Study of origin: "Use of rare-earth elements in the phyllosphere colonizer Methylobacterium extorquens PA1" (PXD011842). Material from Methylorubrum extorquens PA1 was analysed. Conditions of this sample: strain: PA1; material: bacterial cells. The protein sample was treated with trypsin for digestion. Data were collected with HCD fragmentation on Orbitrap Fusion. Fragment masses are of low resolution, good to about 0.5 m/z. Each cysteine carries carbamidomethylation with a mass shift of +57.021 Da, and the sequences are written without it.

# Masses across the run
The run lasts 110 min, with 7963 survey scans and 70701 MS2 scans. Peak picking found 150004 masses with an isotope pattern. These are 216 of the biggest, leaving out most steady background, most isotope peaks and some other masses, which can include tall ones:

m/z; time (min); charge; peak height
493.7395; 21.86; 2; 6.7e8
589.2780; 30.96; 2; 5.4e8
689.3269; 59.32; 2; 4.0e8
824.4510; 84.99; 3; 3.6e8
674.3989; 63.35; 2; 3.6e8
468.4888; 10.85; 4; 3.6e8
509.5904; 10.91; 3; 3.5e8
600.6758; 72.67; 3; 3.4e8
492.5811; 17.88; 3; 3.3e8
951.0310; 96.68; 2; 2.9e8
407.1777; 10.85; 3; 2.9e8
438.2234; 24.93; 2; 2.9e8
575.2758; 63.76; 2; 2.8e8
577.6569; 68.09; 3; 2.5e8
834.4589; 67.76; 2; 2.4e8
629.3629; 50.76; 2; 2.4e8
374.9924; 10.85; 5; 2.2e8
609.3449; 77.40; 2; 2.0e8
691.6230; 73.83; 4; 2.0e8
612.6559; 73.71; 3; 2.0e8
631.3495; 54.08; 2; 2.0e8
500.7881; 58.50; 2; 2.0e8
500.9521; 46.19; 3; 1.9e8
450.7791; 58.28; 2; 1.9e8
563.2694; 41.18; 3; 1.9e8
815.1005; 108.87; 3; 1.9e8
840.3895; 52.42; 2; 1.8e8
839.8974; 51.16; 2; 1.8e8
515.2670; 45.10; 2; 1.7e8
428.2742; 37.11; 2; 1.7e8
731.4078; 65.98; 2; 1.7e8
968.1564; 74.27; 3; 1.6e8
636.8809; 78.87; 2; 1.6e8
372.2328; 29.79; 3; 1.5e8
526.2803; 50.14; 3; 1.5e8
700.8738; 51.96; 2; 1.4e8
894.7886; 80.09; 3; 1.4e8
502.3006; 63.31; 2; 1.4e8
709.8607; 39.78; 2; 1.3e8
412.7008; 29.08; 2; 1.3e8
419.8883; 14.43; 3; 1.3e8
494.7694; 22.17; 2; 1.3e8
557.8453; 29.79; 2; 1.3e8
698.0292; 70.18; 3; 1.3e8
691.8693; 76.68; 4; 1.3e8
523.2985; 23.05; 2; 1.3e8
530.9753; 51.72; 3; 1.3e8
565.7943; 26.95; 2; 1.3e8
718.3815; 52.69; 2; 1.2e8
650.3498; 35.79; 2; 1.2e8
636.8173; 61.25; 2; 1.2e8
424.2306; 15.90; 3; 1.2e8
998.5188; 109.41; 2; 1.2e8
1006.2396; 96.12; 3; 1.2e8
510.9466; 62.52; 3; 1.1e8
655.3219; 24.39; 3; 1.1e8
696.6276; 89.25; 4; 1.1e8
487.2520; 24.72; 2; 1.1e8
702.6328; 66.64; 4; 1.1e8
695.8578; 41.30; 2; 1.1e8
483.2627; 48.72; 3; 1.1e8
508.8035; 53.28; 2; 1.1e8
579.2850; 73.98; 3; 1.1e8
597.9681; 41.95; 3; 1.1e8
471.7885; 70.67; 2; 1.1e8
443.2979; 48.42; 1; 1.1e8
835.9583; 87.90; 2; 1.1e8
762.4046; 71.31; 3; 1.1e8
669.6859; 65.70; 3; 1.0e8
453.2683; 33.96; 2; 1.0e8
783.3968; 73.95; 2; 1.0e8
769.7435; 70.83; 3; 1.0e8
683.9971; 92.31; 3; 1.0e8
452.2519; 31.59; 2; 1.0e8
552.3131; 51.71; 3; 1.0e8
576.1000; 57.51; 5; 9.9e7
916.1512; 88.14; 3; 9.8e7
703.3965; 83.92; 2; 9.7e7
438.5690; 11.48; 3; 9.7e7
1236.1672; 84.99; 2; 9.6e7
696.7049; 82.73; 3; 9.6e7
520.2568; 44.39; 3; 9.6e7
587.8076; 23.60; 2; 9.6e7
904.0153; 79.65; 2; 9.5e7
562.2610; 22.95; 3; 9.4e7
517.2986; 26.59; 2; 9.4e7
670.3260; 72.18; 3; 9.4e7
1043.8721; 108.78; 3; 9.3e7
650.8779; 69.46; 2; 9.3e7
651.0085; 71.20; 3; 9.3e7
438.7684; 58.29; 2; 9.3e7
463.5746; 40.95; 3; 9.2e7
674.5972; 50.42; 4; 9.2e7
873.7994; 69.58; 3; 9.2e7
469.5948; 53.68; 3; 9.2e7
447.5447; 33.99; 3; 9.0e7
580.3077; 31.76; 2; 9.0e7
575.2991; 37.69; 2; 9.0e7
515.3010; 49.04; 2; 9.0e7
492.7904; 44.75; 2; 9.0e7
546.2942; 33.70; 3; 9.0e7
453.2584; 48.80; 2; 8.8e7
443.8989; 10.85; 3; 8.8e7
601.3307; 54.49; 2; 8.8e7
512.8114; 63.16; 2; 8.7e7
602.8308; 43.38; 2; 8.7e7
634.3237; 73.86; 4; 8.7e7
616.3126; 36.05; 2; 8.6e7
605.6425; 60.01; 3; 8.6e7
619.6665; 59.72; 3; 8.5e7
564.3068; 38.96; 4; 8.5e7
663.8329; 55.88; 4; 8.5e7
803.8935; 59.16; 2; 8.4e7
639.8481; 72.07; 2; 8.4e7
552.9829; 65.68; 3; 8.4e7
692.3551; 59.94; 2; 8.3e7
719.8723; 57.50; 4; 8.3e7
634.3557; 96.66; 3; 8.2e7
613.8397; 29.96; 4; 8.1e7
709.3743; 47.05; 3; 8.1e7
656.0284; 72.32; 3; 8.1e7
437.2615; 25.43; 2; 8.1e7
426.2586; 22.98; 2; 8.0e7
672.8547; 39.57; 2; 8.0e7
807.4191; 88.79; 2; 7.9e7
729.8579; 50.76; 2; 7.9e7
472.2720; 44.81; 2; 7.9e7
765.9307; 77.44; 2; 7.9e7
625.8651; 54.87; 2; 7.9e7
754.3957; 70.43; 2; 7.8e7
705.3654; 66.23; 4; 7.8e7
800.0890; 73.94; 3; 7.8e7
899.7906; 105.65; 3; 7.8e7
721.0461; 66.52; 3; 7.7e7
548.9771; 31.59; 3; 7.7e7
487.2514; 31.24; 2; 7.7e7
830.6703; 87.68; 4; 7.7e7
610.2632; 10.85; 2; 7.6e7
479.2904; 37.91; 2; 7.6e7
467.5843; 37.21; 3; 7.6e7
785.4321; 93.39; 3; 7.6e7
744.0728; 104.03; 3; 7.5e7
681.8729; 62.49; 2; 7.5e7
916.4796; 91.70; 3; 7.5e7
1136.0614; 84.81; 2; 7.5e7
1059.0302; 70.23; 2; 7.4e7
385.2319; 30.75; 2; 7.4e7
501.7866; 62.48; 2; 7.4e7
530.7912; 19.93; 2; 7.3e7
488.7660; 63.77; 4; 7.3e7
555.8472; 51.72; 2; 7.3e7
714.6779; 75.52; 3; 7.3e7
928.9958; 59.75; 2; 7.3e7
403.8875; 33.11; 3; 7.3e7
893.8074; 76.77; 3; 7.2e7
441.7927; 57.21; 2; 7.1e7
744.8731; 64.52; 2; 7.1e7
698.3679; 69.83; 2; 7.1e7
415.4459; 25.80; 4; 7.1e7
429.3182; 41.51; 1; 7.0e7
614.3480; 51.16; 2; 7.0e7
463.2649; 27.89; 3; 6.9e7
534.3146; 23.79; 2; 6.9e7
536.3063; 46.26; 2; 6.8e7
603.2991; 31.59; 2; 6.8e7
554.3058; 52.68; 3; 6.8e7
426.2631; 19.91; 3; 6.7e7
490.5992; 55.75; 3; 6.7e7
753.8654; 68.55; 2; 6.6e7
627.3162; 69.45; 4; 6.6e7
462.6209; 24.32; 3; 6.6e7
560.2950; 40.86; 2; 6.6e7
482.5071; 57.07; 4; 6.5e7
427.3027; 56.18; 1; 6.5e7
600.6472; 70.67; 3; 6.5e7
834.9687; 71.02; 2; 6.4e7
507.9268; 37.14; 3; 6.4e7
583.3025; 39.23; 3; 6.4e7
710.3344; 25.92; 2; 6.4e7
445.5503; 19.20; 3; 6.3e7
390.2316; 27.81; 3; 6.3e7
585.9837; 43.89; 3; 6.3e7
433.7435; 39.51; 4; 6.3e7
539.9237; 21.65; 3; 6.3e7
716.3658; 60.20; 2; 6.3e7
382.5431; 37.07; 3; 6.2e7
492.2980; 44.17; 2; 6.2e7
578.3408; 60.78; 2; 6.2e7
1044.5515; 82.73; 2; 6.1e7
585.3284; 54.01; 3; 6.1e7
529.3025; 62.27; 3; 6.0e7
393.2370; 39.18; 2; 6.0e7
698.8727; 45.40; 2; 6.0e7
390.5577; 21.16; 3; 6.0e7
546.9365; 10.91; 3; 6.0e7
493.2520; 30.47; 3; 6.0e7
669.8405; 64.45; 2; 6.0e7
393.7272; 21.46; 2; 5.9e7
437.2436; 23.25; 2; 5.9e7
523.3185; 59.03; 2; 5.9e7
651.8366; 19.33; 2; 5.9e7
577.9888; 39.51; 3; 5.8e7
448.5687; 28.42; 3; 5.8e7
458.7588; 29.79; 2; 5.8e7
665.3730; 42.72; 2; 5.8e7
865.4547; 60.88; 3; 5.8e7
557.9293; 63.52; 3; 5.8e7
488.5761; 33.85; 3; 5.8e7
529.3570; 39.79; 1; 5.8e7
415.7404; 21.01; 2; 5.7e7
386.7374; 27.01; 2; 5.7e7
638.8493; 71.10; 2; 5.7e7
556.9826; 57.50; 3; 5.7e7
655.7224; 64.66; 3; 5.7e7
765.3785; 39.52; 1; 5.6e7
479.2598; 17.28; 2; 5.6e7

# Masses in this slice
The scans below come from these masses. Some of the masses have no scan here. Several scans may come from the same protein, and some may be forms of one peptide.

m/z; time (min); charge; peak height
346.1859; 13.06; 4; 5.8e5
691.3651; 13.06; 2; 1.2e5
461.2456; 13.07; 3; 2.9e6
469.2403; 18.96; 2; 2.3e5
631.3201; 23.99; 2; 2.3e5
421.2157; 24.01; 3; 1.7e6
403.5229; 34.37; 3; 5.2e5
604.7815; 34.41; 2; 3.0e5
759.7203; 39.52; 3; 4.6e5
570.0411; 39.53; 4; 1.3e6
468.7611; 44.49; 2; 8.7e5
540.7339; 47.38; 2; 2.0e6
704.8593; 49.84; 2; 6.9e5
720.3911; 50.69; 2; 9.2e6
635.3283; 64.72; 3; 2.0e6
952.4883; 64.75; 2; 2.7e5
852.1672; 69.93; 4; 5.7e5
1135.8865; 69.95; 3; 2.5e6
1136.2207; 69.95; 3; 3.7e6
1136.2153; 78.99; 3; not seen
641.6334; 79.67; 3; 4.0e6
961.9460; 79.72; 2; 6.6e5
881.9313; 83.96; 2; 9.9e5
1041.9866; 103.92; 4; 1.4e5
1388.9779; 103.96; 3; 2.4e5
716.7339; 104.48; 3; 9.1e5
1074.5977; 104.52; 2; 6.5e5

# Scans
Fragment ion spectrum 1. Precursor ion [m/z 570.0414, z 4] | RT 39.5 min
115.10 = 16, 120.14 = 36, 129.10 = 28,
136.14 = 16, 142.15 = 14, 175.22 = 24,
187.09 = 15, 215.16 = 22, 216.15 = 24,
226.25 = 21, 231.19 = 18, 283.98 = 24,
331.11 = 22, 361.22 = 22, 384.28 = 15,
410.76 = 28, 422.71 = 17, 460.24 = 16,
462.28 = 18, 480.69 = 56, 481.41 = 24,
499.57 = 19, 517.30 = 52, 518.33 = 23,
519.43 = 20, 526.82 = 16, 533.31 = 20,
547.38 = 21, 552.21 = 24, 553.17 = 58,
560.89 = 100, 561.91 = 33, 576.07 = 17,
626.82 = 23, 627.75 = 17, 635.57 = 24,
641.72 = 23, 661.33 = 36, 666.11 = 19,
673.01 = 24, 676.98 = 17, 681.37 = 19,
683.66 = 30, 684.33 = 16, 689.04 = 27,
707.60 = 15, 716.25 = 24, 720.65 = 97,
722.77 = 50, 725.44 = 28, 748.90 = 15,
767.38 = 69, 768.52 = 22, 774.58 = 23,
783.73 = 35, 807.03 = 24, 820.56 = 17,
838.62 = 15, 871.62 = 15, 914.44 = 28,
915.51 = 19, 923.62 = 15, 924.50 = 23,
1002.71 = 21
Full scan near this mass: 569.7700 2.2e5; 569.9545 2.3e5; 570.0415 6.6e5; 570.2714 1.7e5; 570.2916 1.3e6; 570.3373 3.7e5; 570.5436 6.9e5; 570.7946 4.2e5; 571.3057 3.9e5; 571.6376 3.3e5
Top candidate: LTGKHETAPWNKFSYGVADR - 0.99
Peak identities:
175.22 → y1+
361.22 → y3+
460.24 → y4+
517.30 → y5+
914.44 → y8+
720.65 → y12++
480.69 → y12+++
215.16 → b2+
187.09 → a2+
384.28 → b7++ or y7++
767.38 → y7+ or b7+
120.14 → immonium F
136.14 → immonium Y
518.33 → y5+ isotope
915.51 → y8+ isotope

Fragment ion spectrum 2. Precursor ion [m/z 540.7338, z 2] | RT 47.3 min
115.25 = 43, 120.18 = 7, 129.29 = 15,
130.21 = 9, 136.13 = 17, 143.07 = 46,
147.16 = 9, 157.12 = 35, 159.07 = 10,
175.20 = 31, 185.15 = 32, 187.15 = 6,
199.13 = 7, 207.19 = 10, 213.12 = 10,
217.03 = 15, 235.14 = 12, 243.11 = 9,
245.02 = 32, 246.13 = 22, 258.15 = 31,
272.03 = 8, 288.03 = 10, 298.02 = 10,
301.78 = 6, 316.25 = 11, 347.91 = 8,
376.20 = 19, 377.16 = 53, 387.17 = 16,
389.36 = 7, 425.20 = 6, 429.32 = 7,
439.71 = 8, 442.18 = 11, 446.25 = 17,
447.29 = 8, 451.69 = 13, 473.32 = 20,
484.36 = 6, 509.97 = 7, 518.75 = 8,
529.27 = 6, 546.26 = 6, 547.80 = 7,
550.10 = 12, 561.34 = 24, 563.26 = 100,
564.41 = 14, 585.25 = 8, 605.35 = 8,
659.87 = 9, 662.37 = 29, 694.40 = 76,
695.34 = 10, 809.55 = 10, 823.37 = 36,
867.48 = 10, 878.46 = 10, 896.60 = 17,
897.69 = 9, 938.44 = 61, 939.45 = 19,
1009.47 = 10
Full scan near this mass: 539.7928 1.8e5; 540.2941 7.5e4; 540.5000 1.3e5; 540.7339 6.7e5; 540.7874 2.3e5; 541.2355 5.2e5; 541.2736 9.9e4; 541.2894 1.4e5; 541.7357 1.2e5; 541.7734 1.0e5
Top candidate: AADEMWMAR - 0.99
Peak identities:
175.20 → y1+
246.13 → y2+
377.16 → y3+
563.26 → y4+
694.40 → y5+
347.91 → y5++
823.37 → y6+
938.44 → y7+
1009.47 → y8+
143.07 → b2+
258.15 → b3+
387.17 → b4+
157.12 → y1-H2O+
546.26 → y4-NH3+
115.25 → a2+
159.07 → immonium W
564.41 → y4+ isotope
695.34 → y5+ isotope
939.45 → y7+ isotope

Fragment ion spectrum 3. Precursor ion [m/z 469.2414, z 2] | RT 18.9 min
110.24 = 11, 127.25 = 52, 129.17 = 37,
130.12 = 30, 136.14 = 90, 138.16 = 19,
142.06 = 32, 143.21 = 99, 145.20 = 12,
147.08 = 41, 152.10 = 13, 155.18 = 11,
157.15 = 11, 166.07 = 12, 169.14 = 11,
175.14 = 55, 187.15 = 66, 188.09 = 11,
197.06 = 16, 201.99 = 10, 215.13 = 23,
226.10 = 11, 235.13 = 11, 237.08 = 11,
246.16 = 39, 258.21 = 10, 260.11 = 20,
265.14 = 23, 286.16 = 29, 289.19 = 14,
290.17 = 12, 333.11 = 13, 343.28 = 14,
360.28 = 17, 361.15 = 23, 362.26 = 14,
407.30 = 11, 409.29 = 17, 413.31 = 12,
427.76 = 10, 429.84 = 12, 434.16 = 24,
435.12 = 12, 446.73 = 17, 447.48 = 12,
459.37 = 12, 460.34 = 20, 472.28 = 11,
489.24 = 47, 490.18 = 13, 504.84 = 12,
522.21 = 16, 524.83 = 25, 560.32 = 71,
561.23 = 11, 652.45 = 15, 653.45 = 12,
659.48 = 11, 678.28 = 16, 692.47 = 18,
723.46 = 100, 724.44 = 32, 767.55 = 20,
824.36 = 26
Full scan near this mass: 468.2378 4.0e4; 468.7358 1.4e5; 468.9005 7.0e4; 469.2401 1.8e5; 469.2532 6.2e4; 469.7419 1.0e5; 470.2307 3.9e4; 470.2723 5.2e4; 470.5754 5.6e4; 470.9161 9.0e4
Top candidate: LTYAQADR - 0.99
Peak identities:
175.14 → y1+
290.17 → y2+
361.15 → y3+
489.24 → y4+
560.32 → y5+
723.46 → y6+
824.36 → y7+
215.13 → b2+
157.15 → y1-H2O+
197.06 → b2-H2O+
360.28 → b3-H2O+
187.15 → a2+
460.34 → p-H2O++
136.14 → immonium Y
490.18 → y4+ isotope
561.23 → y5+ isotope
724.44 → y6+ isotope

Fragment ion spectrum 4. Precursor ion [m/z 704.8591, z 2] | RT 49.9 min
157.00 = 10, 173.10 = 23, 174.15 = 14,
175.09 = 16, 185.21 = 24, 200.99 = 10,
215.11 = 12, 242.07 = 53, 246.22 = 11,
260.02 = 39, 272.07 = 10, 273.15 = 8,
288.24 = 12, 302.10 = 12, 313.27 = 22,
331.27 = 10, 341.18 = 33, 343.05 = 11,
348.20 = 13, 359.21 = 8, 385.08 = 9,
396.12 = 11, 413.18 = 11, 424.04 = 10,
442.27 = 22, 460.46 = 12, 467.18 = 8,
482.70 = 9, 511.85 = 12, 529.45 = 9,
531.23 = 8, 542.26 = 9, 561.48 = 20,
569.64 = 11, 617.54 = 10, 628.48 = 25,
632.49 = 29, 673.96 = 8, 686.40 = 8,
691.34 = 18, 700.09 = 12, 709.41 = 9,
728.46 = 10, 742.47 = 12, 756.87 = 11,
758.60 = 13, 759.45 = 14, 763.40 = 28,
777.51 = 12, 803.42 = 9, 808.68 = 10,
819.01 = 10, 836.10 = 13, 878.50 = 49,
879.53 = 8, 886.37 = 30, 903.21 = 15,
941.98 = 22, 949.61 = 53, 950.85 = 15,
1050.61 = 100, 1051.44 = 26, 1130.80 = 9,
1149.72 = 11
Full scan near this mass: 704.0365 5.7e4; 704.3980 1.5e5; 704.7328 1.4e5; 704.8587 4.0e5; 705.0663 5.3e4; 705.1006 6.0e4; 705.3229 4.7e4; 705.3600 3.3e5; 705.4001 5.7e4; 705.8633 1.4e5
Top candidate: SATVTADMATTALR - 0.99
Peak identities:
175.09 → y1+
288.24 → y2+
561.48 → y5+
632.49 → y6+
763.40 → y7+
878.50 → y8+
949.61 → y9+
1050.61 → y10+
1149.72 → y11+
260.02 → b3+
531.23 → b6+
777.51 → b8+
242.07 → b3-H2O+
628.48 → b7-H2O+
759.45 → b8-H2O+
331.27 → a4+
341.18 → b4-H2O+ or y3-H2O+
359.21 → b4+ or y3+
442.27 → b5-H2O+ or y4-H2O+
460.46 → y4+ or b5+
879.53 → y8+ isotope
1051.44 → y10+ isotope

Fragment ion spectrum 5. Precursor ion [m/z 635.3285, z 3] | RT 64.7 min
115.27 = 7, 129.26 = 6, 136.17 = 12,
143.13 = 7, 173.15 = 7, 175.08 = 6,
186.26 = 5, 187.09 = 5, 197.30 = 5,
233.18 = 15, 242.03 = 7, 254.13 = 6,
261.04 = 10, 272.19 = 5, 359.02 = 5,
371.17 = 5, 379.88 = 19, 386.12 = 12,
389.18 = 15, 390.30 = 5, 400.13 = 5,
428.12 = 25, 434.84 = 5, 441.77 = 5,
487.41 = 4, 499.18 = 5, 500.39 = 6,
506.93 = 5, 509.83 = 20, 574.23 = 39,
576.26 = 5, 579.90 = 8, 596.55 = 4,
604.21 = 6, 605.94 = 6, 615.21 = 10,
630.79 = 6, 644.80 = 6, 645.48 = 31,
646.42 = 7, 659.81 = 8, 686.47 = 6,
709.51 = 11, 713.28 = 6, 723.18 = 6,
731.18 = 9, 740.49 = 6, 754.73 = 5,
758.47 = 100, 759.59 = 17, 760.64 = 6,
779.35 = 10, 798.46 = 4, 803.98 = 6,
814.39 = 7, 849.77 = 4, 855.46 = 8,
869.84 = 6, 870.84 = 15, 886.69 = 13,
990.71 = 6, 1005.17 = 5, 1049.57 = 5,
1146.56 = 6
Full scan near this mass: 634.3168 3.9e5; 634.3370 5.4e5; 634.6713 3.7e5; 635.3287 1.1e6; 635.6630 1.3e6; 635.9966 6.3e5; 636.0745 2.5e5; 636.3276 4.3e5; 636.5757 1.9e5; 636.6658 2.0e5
Top candidate: RPNSMGDPYQIASQVLK - 0.99
Peak identities:
487.41 → y4+
645.48 → y6+
886.69 → y8+
1049.57 → y9+
659.81 → y12++
254.13 → b2+
855.46 → b8+
428.12 → b8++
509.83 → b9++
1146.56 → b10+
709.51 → b13++
379.88 → b7++ or y7++
758.47 → y7+ or b7+
136.17 → immonium Y
646.42 → y6+ isotope

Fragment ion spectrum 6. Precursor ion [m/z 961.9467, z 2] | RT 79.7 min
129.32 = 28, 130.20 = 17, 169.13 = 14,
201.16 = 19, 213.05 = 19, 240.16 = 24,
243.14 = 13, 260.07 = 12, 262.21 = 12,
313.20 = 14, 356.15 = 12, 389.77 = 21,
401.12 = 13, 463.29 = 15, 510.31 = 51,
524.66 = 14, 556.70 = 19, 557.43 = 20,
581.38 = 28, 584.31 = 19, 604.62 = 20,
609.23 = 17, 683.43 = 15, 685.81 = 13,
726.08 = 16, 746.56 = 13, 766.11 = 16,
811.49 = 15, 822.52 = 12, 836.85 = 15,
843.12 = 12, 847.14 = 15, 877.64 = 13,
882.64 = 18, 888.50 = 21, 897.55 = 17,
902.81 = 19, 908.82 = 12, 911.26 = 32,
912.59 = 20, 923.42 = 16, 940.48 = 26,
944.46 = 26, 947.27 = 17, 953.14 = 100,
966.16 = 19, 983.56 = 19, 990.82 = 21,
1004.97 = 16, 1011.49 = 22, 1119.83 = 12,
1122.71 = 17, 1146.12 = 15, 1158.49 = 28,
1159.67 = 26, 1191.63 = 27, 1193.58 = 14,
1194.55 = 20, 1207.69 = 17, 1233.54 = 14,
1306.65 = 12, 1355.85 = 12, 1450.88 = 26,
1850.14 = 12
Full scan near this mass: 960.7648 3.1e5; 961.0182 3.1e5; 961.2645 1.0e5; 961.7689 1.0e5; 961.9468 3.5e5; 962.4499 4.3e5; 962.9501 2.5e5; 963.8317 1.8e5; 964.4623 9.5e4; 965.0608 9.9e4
Top candidate: ETGGKEYFEAVMASFEK - 0.99
Peak identities:
510.31 → y4+
581.38 → y5+
811.49 → y7+
882.64 → y8+
1011.49 → y9+
1158.49 → y10+
1450.88 → y12+
726.08 → y12++
847.14 → y15++
897.55 → y16++
912.59 → b8+
213.05 → b2-H2O+
584.31 → b6-H2O+
1193.58 → b11-H2O+
1194.55 → b11-NH3+
260.07 → a3+
953.14 → p-H2O++

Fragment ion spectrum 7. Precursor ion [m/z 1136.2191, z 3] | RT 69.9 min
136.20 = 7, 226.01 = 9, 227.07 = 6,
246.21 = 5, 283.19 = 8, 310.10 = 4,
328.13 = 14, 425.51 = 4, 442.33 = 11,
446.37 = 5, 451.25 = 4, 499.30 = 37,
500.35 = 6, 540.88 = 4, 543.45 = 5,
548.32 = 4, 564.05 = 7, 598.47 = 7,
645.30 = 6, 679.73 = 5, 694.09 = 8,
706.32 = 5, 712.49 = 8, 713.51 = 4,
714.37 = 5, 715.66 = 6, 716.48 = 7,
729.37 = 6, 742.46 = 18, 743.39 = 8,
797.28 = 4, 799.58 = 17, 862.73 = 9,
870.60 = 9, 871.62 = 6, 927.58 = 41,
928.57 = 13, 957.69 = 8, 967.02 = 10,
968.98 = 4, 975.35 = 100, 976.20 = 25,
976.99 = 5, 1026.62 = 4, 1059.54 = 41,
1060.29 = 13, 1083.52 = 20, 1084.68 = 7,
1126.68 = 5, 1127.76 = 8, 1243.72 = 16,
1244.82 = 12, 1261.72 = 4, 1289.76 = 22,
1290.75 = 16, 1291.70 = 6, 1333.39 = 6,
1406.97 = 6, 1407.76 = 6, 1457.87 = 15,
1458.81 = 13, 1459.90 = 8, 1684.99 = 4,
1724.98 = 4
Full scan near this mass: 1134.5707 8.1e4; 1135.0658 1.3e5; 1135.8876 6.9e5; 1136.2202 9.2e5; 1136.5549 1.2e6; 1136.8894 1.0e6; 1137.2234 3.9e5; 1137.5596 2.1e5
Top candidate: NGRPLGFPETGYPAPQ[Deamidated]GPYYCGVGASNVGPVAR - 0.45 / NGRPLGFPETGYPAPQGPYYCGVGASNVGPVAR picked at isotope +1 - 0.35 / anything else - 0.20
A deamidated peptide is hard to tell from a heavier isotope of the unmodified one.
Peak identities, taking the likeliest candidate:
246.21 → y2+
442.33 → y4+
499.30 → y5+
598.47 → y6+
712.49 → y7+
799.58 → y8+
870.60 → y9+
927.58 → y10+
1026.62 → y11+
1083.52 → y12+
1243.72 → y13+
862.73 → y17++
975.35 → y19++
1059.54 → y21++
1333.39 → y26++
328.13 → b3+
742.46 → b7+
1126.68 → b11+
564.05 → b11++
1289.76 → b12+
645.30 → b12++
694.09 → b13++
1457.87 → b14+
729.37 → b14++
310.10 → b3-H2O+
1261.72 → a12+
136.20 → immonium Y
500.35 → y5+ isotope
713.51 → y7+ isotope
743.39 → b7+ isotope
928.57 → y10+ isotope
1084.68 → y12+ isotope
1244.82 → y13+ isotope
1290.75 → b12+ isotope
1458.81 → b14+ isotope

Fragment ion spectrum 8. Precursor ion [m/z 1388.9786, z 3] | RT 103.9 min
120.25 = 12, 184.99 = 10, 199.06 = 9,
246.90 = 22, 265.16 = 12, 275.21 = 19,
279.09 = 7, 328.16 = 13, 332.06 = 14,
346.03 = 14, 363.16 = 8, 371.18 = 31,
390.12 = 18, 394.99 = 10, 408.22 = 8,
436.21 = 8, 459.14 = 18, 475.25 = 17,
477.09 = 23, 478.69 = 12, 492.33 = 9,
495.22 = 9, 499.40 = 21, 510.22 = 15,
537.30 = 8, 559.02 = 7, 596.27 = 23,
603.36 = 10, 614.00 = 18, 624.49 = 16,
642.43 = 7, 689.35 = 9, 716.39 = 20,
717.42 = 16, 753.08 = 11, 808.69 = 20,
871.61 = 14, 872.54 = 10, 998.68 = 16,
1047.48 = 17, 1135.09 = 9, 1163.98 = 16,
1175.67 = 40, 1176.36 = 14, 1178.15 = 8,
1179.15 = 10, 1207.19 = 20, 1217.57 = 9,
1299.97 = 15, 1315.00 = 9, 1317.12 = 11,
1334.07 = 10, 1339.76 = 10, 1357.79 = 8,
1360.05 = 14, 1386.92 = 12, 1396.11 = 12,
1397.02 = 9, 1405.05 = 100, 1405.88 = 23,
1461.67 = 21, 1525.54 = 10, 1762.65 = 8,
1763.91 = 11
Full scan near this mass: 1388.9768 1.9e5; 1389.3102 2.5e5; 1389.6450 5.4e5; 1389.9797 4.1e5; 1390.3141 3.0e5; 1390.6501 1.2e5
Top candidate: EYDSFPTFEQLPLWGFDGSSTQQAEGSSSDCVLKPVR - 0.90
Peak identities:
371.18 → y3+
499.40 → y4+
871.61 → y7+
436.21 → y7++
537.30 → y9++
624.49 → y11++
753.08 → y14++
1047.48 → y20++
1178.15 → y22++
1299.97 → y24++
1405.05 → y26++
1461.67 → y27++
1525.54 → y28++
1762.65 → y32++
1175.67 → y32+++
408.22 → b3+
495.22 → b4+
642.43 → b5+
559.02 → b9++
390.12 → b3-H2O+
477.09 → b4-H2O+
265.16 → a2+
120.25 → immonium F
872.54 → y7+ isotope

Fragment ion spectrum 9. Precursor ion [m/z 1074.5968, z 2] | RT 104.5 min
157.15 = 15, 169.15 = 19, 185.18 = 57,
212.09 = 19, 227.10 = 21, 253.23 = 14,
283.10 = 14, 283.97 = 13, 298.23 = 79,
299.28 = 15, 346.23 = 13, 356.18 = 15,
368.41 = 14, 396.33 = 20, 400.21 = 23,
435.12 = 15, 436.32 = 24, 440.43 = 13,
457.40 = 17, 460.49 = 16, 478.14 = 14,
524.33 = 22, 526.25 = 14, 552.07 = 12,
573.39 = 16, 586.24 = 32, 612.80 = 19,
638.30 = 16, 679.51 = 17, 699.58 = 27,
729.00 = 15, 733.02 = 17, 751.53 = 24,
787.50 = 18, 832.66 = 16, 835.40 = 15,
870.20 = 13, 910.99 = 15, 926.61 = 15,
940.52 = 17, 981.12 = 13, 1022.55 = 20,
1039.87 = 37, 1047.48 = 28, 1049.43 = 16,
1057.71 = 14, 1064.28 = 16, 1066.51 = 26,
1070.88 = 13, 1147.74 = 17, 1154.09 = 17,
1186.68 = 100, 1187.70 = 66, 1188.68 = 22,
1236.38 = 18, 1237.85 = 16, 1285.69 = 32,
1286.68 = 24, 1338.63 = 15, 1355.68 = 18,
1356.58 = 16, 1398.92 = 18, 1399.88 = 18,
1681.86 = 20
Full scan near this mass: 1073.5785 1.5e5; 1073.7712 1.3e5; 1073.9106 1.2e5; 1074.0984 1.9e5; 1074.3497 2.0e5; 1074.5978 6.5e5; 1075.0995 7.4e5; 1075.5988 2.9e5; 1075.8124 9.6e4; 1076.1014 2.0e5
Top candidate: LALLGPNALVGEMGILADQPR - 0.90
Peak identities:
400.21 → y3+
586.24 → y5+
1186.68 → y11+
1285.69 → y12+
185.18 → b2+
298.23 → b3+
679.51 → b7+
440.43 → a5+
157.15 → a2+ or y1-H2O+
1187.70 → y11+ isotope
1286.68 → y12+ isotope

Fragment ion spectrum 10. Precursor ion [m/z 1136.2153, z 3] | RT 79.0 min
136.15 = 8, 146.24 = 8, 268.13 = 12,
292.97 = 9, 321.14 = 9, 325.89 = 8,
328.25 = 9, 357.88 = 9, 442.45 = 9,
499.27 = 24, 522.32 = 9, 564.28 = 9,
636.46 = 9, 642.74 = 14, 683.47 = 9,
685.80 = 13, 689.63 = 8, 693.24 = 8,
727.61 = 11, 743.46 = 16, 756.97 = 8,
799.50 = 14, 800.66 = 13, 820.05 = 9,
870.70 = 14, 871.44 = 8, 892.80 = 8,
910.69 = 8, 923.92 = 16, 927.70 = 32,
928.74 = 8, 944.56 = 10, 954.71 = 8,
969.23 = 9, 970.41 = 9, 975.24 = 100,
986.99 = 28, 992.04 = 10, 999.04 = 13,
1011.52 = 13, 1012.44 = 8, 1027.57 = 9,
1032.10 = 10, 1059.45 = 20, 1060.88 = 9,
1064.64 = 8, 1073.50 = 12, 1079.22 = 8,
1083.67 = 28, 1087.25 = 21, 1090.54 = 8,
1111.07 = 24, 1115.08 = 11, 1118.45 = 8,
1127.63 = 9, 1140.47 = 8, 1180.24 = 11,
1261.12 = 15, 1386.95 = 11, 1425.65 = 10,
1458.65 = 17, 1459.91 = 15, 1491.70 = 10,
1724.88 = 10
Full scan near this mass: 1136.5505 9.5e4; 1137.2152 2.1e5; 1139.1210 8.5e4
Top candidate: N[Deamidated]GRPLGFPETGYPAPQGPYYCGVGASNVGPVAR - 0.40 / anything else - 0.60
Peak identities:
442.45 → y4+
499.27 → y5+
799.50 → y8+
870.70 → y9+
927.70 → y10+
1083.67 → y12+
975.24 → y19++
1059.45 → y21++
1140.47 → y22++
1491.70 → y29++
1079.22 → y31+++
743.46 → b7+
1127.63 → b11+
564.28 → b11++
1458.65 → b14+
328.25 → y3-NH3+
522.32 → b5-NH3+
992.04 → b19-H2O++
136.15 → immonium Y
928.74 → y10+ isotope

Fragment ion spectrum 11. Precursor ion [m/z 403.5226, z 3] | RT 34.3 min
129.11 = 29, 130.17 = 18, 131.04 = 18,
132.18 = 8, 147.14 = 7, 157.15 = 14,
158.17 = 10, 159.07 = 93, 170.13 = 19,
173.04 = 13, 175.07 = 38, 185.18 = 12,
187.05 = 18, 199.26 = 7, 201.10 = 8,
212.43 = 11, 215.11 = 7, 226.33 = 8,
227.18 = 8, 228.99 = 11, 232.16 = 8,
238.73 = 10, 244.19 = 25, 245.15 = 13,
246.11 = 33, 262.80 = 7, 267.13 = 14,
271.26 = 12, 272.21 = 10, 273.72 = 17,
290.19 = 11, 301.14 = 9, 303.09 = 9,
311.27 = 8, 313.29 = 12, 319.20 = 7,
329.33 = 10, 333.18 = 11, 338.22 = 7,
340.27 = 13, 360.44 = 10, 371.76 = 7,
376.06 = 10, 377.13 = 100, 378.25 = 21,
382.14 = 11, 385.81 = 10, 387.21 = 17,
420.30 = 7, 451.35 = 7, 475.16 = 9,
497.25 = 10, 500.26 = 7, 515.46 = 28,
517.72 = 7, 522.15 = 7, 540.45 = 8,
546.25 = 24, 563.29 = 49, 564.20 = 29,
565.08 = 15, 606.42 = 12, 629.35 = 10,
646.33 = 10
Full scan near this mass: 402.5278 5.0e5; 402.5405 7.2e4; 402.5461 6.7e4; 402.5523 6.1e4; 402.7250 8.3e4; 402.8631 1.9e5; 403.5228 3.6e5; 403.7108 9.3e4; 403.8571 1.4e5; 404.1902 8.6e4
Compared with scan 2, this peptide measures about 128.09 Da heavier. Shared peaks include scan 2's y1+, y2+, y3+ and y4+.
Top candidate: KAADEMWMAR - 0.99
Peak identities:
175.07 → y1+
246.11 → y2+
377.13 → y3+
563.29 → y4+
646.33 → b6+
517.72 → b9++
546.25 → y4-NH3+
159.07 → immonium W
378.25 → y3+ isotope

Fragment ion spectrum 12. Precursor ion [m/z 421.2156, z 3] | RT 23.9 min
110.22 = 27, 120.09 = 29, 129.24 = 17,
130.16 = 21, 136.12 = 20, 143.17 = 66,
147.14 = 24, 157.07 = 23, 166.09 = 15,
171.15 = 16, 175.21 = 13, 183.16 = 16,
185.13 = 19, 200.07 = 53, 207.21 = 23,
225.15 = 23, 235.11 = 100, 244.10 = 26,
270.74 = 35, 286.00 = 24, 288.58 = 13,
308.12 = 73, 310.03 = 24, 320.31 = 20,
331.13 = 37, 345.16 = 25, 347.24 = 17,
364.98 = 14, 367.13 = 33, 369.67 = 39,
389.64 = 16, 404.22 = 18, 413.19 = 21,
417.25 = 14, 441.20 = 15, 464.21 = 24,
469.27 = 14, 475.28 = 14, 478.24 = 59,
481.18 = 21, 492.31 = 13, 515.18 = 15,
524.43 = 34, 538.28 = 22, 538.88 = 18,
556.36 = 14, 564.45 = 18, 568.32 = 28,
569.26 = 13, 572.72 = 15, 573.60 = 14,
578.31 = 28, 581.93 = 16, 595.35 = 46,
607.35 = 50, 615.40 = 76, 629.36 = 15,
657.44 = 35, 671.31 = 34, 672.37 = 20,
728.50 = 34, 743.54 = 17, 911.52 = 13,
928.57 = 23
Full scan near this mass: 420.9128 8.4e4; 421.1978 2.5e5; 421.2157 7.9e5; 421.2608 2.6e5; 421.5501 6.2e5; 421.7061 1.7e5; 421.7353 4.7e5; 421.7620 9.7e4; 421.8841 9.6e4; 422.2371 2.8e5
Top candidate: VPHSFVNNGYK - 0.99
Peak identities:
147.14 → y1+
310.03 → y2+
367.13 → y3+
481.18 → y4+
595.35 → y5+
928.57 → y8+
581.93 → y10++
568.32 → b5+
110.22 → immonium H
120.09 → immonium F
136.12 → immonium Y
569.26 → b5+ isotope

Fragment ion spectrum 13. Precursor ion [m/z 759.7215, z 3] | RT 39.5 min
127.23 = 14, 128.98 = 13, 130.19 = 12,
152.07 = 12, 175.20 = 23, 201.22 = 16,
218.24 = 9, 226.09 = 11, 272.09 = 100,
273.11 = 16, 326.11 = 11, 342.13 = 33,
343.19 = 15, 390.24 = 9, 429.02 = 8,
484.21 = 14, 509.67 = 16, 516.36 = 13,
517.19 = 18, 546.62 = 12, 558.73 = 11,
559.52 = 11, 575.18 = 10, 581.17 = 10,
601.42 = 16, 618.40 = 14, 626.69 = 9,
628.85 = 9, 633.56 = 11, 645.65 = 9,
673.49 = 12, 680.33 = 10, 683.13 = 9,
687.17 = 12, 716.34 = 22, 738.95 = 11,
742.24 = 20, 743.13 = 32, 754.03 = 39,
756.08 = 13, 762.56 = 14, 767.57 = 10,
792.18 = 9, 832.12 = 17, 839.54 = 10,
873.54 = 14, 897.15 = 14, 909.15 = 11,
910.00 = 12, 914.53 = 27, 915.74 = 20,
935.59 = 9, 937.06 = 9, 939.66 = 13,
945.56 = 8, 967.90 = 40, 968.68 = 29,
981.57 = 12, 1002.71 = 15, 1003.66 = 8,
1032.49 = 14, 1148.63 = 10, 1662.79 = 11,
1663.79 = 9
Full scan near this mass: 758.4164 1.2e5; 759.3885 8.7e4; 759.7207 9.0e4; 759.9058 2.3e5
Same neutral mass as scan 1, at another charge and at about the same time. The peaks in common include scan 1's y1+, y5+ and y8+.
Top candidate: LTGKHETAPWNKFSYGVADR - 0.99
Peak identities:
175.20 → y1+
517.19 → y5+
680.33 → y6+
914.53 → y8+
581.17 → y15+++
939.66 → y16++
1032.49 → y18++
272.09 → b3+
935.59 → b9+
618.40 → b11++
673.49 → b12-H2O++
756.08 → y13++ or b13++
767.57 → y7+ or b7+
754.03 → p-H2O+++

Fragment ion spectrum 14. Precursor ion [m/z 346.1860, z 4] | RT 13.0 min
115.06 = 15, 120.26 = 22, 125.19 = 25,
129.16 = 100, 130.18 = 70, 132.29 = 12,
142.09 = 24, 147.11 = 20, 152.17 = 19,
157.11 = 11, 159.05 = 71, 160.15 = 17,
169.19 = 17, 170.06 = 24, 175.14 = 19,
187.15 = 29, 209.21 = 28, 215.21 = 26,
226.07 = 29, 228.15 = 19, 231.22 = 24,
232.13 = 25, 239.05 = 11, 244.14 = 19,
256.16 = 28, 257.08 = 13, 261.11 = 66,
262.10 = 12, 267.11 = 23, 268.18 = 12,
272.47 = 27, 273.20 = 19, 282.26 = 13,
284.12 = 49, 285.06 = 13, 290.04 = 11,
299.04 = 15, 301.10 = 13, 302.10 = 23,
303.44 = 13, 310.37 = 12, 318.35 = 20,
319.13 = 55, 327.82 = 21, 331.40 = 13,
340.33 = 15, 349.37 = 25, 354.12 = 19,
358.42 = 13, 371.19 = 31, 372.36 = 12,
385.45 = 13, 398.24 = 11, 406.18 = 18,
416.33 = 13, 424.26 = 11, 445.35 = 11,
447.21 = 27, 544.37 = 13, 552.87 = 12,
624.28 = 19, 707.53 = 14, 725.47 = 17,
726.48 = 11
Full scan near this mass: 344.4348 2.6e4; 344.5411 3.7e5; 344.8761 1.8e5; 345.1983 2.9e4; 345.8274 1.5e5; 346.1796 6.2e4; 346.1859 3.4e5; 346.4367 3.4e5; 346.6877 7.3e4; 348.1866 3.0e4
Top candidate: LTGKHETAPWNK - 0.99
Peak identities:
147.11 → y1+
261.11 → y2+
447.21 → y3+
544.37 → y4+
371.19 → y9+++
215.21 → b2+
129.16 → y1-H2O+
187.15 → a2+
244.14 → a3+ or y2-NH3+
159.05 → immonium W

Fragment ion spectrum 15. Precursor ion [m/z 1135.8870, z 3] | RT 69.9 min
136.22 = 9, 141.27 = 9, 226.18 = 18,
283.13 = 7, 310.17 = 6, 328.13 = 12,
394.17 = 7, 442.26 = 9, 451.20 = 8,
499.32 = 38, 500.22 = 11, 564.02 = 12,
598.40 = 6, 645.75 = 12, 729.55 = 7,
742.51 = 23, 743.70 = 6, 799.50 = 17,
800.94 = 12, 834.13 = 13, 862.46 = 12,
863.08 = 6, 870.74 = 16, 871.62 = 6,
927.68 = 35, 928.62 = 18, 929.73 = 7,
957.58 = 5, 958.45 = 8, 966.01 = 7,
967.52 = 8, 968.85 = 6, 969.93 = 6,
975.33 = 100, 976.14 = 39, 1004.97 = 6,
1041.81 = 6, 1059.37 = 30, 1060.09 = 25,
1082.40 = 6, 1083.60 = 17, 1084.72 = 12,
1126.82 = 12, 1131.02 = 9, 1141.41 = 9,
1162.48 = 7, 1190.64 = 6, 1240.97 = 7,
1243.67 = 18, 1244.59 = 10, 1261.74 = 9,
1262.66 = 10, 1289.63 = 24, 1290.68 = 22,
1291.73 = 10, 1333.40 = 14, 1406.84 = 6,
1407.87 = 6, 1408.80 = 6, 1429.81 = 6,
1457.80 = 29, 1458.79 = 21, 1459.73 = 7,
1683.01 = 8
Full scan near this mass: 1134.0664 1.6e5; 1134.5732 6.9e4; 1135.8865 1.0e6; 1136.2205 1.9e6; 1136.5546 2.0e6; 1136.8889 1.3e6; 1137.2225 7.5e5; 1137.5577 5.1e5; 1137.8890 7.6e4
Top candidate: NGRPLGFPETGYPAPQGPYYCGVGASNVGPVAR - 0.99
Peak identities:
442.26 → y4+
499.32 → y5+
598.40 → y6+
799.50 → y8+
927.68 → y10+
1083.60 → y12+
1243.67 → y13+
834.13 → y16++
862.46 → y17++
975.33 → y19++
1059.37 → y21++
328.13 → b3+
742.51 → b7+
564.02 → b11++
1289.63 → b12+
645.75 → b12++
1457.80 → b14+
729.55 → b14++
1683.01 → b16+
870.74 → b17++
1082.40 → b20++
1190.64 → b22++
966.01 → y19-H2O++
310.17 → b3-H2O+
1261.74 → a12+
1429.81 → a14+
136.22 → immonium Y
500.22 → y5+ isotope
743.70 → b7+ isotope
928.62 → y10+ isotope
1084.72 → y12+ isotope
1244.59 → y13+ isotope
1290.68 → b12+ isotope
1458.79 → b14+ isotope

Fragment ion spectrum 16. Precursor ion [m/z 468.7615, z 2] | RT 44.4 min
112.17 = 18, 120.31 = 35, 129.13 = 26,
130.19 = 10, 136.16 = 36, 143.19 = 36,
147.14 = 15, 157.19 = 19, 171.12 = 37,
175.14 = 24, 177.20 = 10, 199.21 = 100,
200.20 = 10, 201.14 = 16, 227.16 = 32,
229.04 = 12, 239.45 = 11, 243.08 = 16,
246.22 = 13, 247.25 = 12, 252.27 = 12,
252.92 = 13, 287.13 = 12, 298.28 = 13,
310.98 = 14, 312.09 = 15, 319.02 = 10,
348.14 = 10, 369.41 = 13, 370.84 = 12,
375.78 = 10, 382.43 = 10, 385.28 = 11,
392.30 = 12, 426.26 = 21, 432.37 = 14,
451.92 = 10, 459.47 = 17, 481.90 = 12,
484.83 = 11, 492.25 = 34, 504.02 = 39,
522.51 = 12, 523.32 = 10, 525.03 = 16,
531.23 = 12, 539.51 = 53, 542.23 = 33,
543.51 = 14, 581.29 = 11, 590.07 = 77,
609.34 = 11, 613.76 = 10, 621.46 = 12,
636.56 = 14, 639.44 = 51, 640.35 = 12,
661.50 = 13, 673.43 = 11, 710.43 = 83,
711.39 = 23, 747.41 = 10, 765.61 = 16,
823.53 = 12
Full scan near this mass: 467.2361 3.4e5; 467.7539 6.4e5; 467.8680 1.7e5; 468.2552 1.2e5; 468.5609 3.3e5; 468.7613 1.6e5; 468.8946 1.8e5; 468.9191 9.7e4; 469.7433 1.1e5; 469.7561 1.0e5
Top candidate: LLAFTSER - 0.95
Peak identities:
175.14 → y1+
492.25 → y4+
639.44 → y5+
710.43 → y6+
823.53 → y7+
227.16 → b2+
298.28 → b3+
287.13 → y2-NH3+
199.21 → a2+
640.35 → y5+ isotope
711.39 → y6+ isotope

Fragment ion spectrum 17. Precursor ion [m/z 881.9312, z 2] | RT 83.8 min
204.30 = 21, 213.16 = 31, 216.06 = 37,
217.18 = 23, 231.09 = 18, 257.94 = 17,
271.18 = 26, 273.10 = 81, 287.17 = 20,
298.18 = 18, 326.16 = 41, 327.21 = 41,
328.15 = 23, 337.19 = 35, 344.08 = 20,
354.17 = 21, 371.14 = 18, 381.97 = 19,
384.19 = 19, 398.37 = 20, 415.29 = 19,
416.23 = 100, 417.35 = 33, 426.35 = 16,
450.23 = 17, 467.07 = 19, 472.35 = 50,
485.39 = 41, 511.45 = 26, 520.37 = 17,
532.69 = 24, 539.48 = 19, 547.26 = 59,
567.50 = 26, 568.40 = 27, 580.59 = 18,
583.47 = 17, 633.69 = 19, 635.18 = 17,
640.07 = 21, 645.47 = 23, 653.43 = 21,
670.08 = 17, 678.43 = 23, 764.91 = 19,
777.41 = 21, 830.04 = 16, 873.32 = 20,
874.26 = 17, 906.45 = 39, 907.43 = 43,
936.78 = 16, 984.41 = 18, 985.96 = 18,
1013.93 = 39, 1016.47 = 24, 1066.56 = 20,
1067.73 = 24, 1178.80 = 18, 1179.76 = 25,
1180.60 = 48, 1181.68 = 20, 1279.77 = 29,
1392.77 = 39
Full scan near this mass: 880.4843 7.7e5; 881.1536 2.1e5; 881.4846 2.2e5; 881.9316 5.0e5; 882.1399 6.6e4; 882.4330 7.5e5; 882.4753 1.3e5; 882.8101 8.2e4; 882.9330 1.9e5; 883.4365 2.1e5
Top candidate: TNGVLVLCEVMMPDGK - 0.99
Peak identities:
416.23 → y4+
547.26 → y5+
678.43 → y6+
777.41 → y7+
906.45 → y8+
1066.56 → y9+
640.07 → y11++
216.06 → b2+
273.10 → b3+
485.39 → b5+
354.17 → b4-H2O+
417.35 → y4+ isotope

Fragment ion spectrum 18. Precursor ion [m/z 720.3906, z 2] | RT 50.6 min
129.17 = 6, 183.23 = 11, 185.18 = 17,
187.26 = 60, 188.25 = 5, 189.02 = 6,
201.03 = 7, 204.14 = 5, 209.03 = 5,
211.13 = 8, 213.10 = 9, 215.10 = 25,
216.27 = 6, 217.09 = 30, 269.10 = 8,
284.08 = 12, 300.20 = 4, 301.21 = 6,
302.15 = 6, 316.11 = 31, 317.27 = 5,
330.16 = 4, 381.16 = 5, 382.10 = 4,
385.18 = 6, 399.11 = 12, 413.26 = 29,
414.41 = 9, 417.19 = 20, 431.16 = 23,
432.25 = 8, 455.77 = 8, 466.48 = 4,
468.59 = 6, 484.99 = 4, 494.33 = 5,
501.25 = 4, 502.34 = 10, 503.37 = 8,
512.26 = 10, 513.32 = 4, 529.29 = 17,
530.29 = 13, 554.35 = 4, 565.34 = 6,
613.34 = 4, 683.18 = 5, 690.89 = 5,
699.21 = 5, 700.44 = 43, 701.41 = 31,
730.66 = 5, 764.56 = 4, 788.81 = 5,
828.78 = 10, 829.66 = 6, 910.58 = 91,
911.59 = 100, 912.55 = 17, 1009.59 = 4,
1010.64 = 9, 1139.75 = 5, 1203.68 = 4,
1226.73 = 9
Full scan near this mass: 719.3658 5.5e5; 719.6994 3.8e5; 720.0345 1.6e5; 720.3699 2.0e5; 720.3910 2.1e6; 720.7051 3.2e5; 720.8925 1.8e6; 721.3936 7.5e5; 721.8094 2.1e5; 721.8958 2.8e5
Top candidate: TISEVPLPGEAAQK - 0.90
Peak identities:
417.19 → y4+
700.44 → y7+
910.58 → y9+
455.77 → y9++
1009.59 → y10+
613.34 → y12++
215.10 → b2+
302.15 → b3+
431.16 → b4+
530.29 → b5+
129.17 → y1-H2O+
529.29 → y5-NH3+
284.08 → b3-H2O+
413.26 → b4-H2O+
512.26 → b5-H2O+
187.26 → a2+
502.34 → a5+
414.41 → b4-H2O+ isotope
432.25 → b4+ isotope
513.32 → b5-H2O+ isotope

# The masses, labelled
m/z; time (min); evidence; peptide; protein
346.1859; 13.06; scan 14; LTGKHETAPWNK; Glutamine synthetase (A0A1S1P797)
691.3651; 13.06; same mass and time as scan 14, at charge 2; LTGKHETAPWNK; Glutamine synthetase (A0A1S1P797)
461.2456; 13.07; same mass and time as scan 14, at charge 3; LTGKHETAPWNK; Glutamine synthetase (A0A1S1P797)
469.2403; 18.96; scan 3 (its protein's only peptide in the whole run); LTYAQADR; Putative Long-chain acyl-CoA synthetase (A0A2N9AZJ4) (rests on one peptide)
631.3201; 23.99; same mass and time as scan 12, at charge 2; VPHSFVNNGYK; Glutamine synthetase (A0A1S1P797)
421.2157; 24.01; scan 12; VPHSFVNNGYK; Glutamine synthetase (A0A1S1P797)
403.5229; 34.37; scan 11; KAADEMWMAR; Glutamine synthetase (A0A1S1P797)
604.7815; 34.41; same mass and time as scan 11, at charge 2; KAADEMWMAR; Glutamine synthetase (A0A1S1P797)
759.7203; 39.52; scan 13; LTGKHETAPWNKFSYGVADR; Glutamine synthetase (A0A1S1P797)
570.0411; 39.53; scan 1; LTGKHETAPWNKFSYGVADR; Glutamine synthetase (A0A1S1P797)
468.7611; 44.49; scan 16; LLAFTSER; Crp/Fnr family transcriptional regulator (A0A1S1P8M8)
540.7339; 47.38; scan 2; AADEMWMAR; Glutamine synthetase (A0A1S1P797)
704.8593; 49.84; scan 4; SATVTADMATTALR; Crp/Fnr family transcriptional regulator (A0A1S1P8M8)
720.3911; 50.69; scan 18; TISEVPLPGEAAQK; Glutamine synthetase (A0A1S1P797)
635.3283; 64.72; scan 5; RPNSMGDPYQIASQVLK; Glutamine synthetase (A0A1S1P797)
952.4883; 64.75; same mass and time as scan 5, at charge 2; RPNSMGDPYQIASQVLK; Glutamine synthetase (A0A1S1P797)
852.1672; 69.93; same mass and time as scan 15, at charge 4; NGRPLGFPETGYPAPQGPYYCGVGASNVGPVAR; Glutamine synthetase (A0A1S1P797)
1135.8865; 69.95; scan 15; NGRPLGFPETGYPAPQGPYYCGVGASNVGPVAR; Glutamine synthetase (A0A1S1P797)
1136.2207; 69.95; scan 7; NGRPLGFPETGYPAPQ[Deamidated]GPYYCGVGASNVGPVAR (only a guess); Glutamine synthetase (A0A1S1P797), if the peptide is right
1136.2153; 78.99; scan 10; N[Deamidated]GRPLGFPETGYPAPQGPYYCGVGASNVGPVAR (only a guess); Glutamine synthetase (A0A1S1P797), if the peptide is right
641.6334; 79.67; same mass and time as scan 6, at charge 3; ETGGKEYFEAVMASFEK; Glutamine synthetase (A0A1S1P797)
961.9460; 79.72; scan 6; ETGGKEYFEAVMASFEK; Glutamine synthetase (A0A1S1P797)
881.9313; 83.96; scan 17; TNGVLVLCEVMMPDGK; Glutamine synthetase (A0A1S1P797)
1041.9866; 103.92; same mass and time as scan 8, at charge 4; EYDSFPTFEQLPLWGFDGSSTQQAEGSSSDCVLKPVR; Glutamine synthetase (A0A1S1P797)
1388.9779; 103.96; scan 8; EYDSFPTFEQLPLWGFDGSSTQQAEGSSSDCVLKPVR; Glutamine synthetase (A0A1S1P797)
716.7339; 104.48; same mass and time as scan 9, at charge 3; LALLGPNALVGEMGILADQPR; Crp/Fnr family transcriptional regulator (A0A1S1P8M8)
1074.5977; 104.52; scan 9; LALLGPNALVGEMGILADQPR; Crp/Fnr family transcriptional regulator (A0A1S1P8M8)

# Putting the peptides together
- Scans 1, 2, 5, 6, 8, 11, 12, 13, 14, 15, 17 and 18: 11 peptides of Glutamine synthetase (BK022_12005, A0A1S1P797, Methylorubrum extorquens). These scans cover residues 28-64, 72-87, 117-149, 189-198, 240-256, 273-292, 298-308 and 315-345 of its 348 residues. Scans 7 and 10 may belong here too.
- Scans 4, 9 and 16: 3 peptides of Crp/Fnr family transcriptional regulator (BK022_05100, A0A1S1P8M8, Methylorubrum extorquens). These scans cover residues 26-33 and 73-107 of its 149 residues.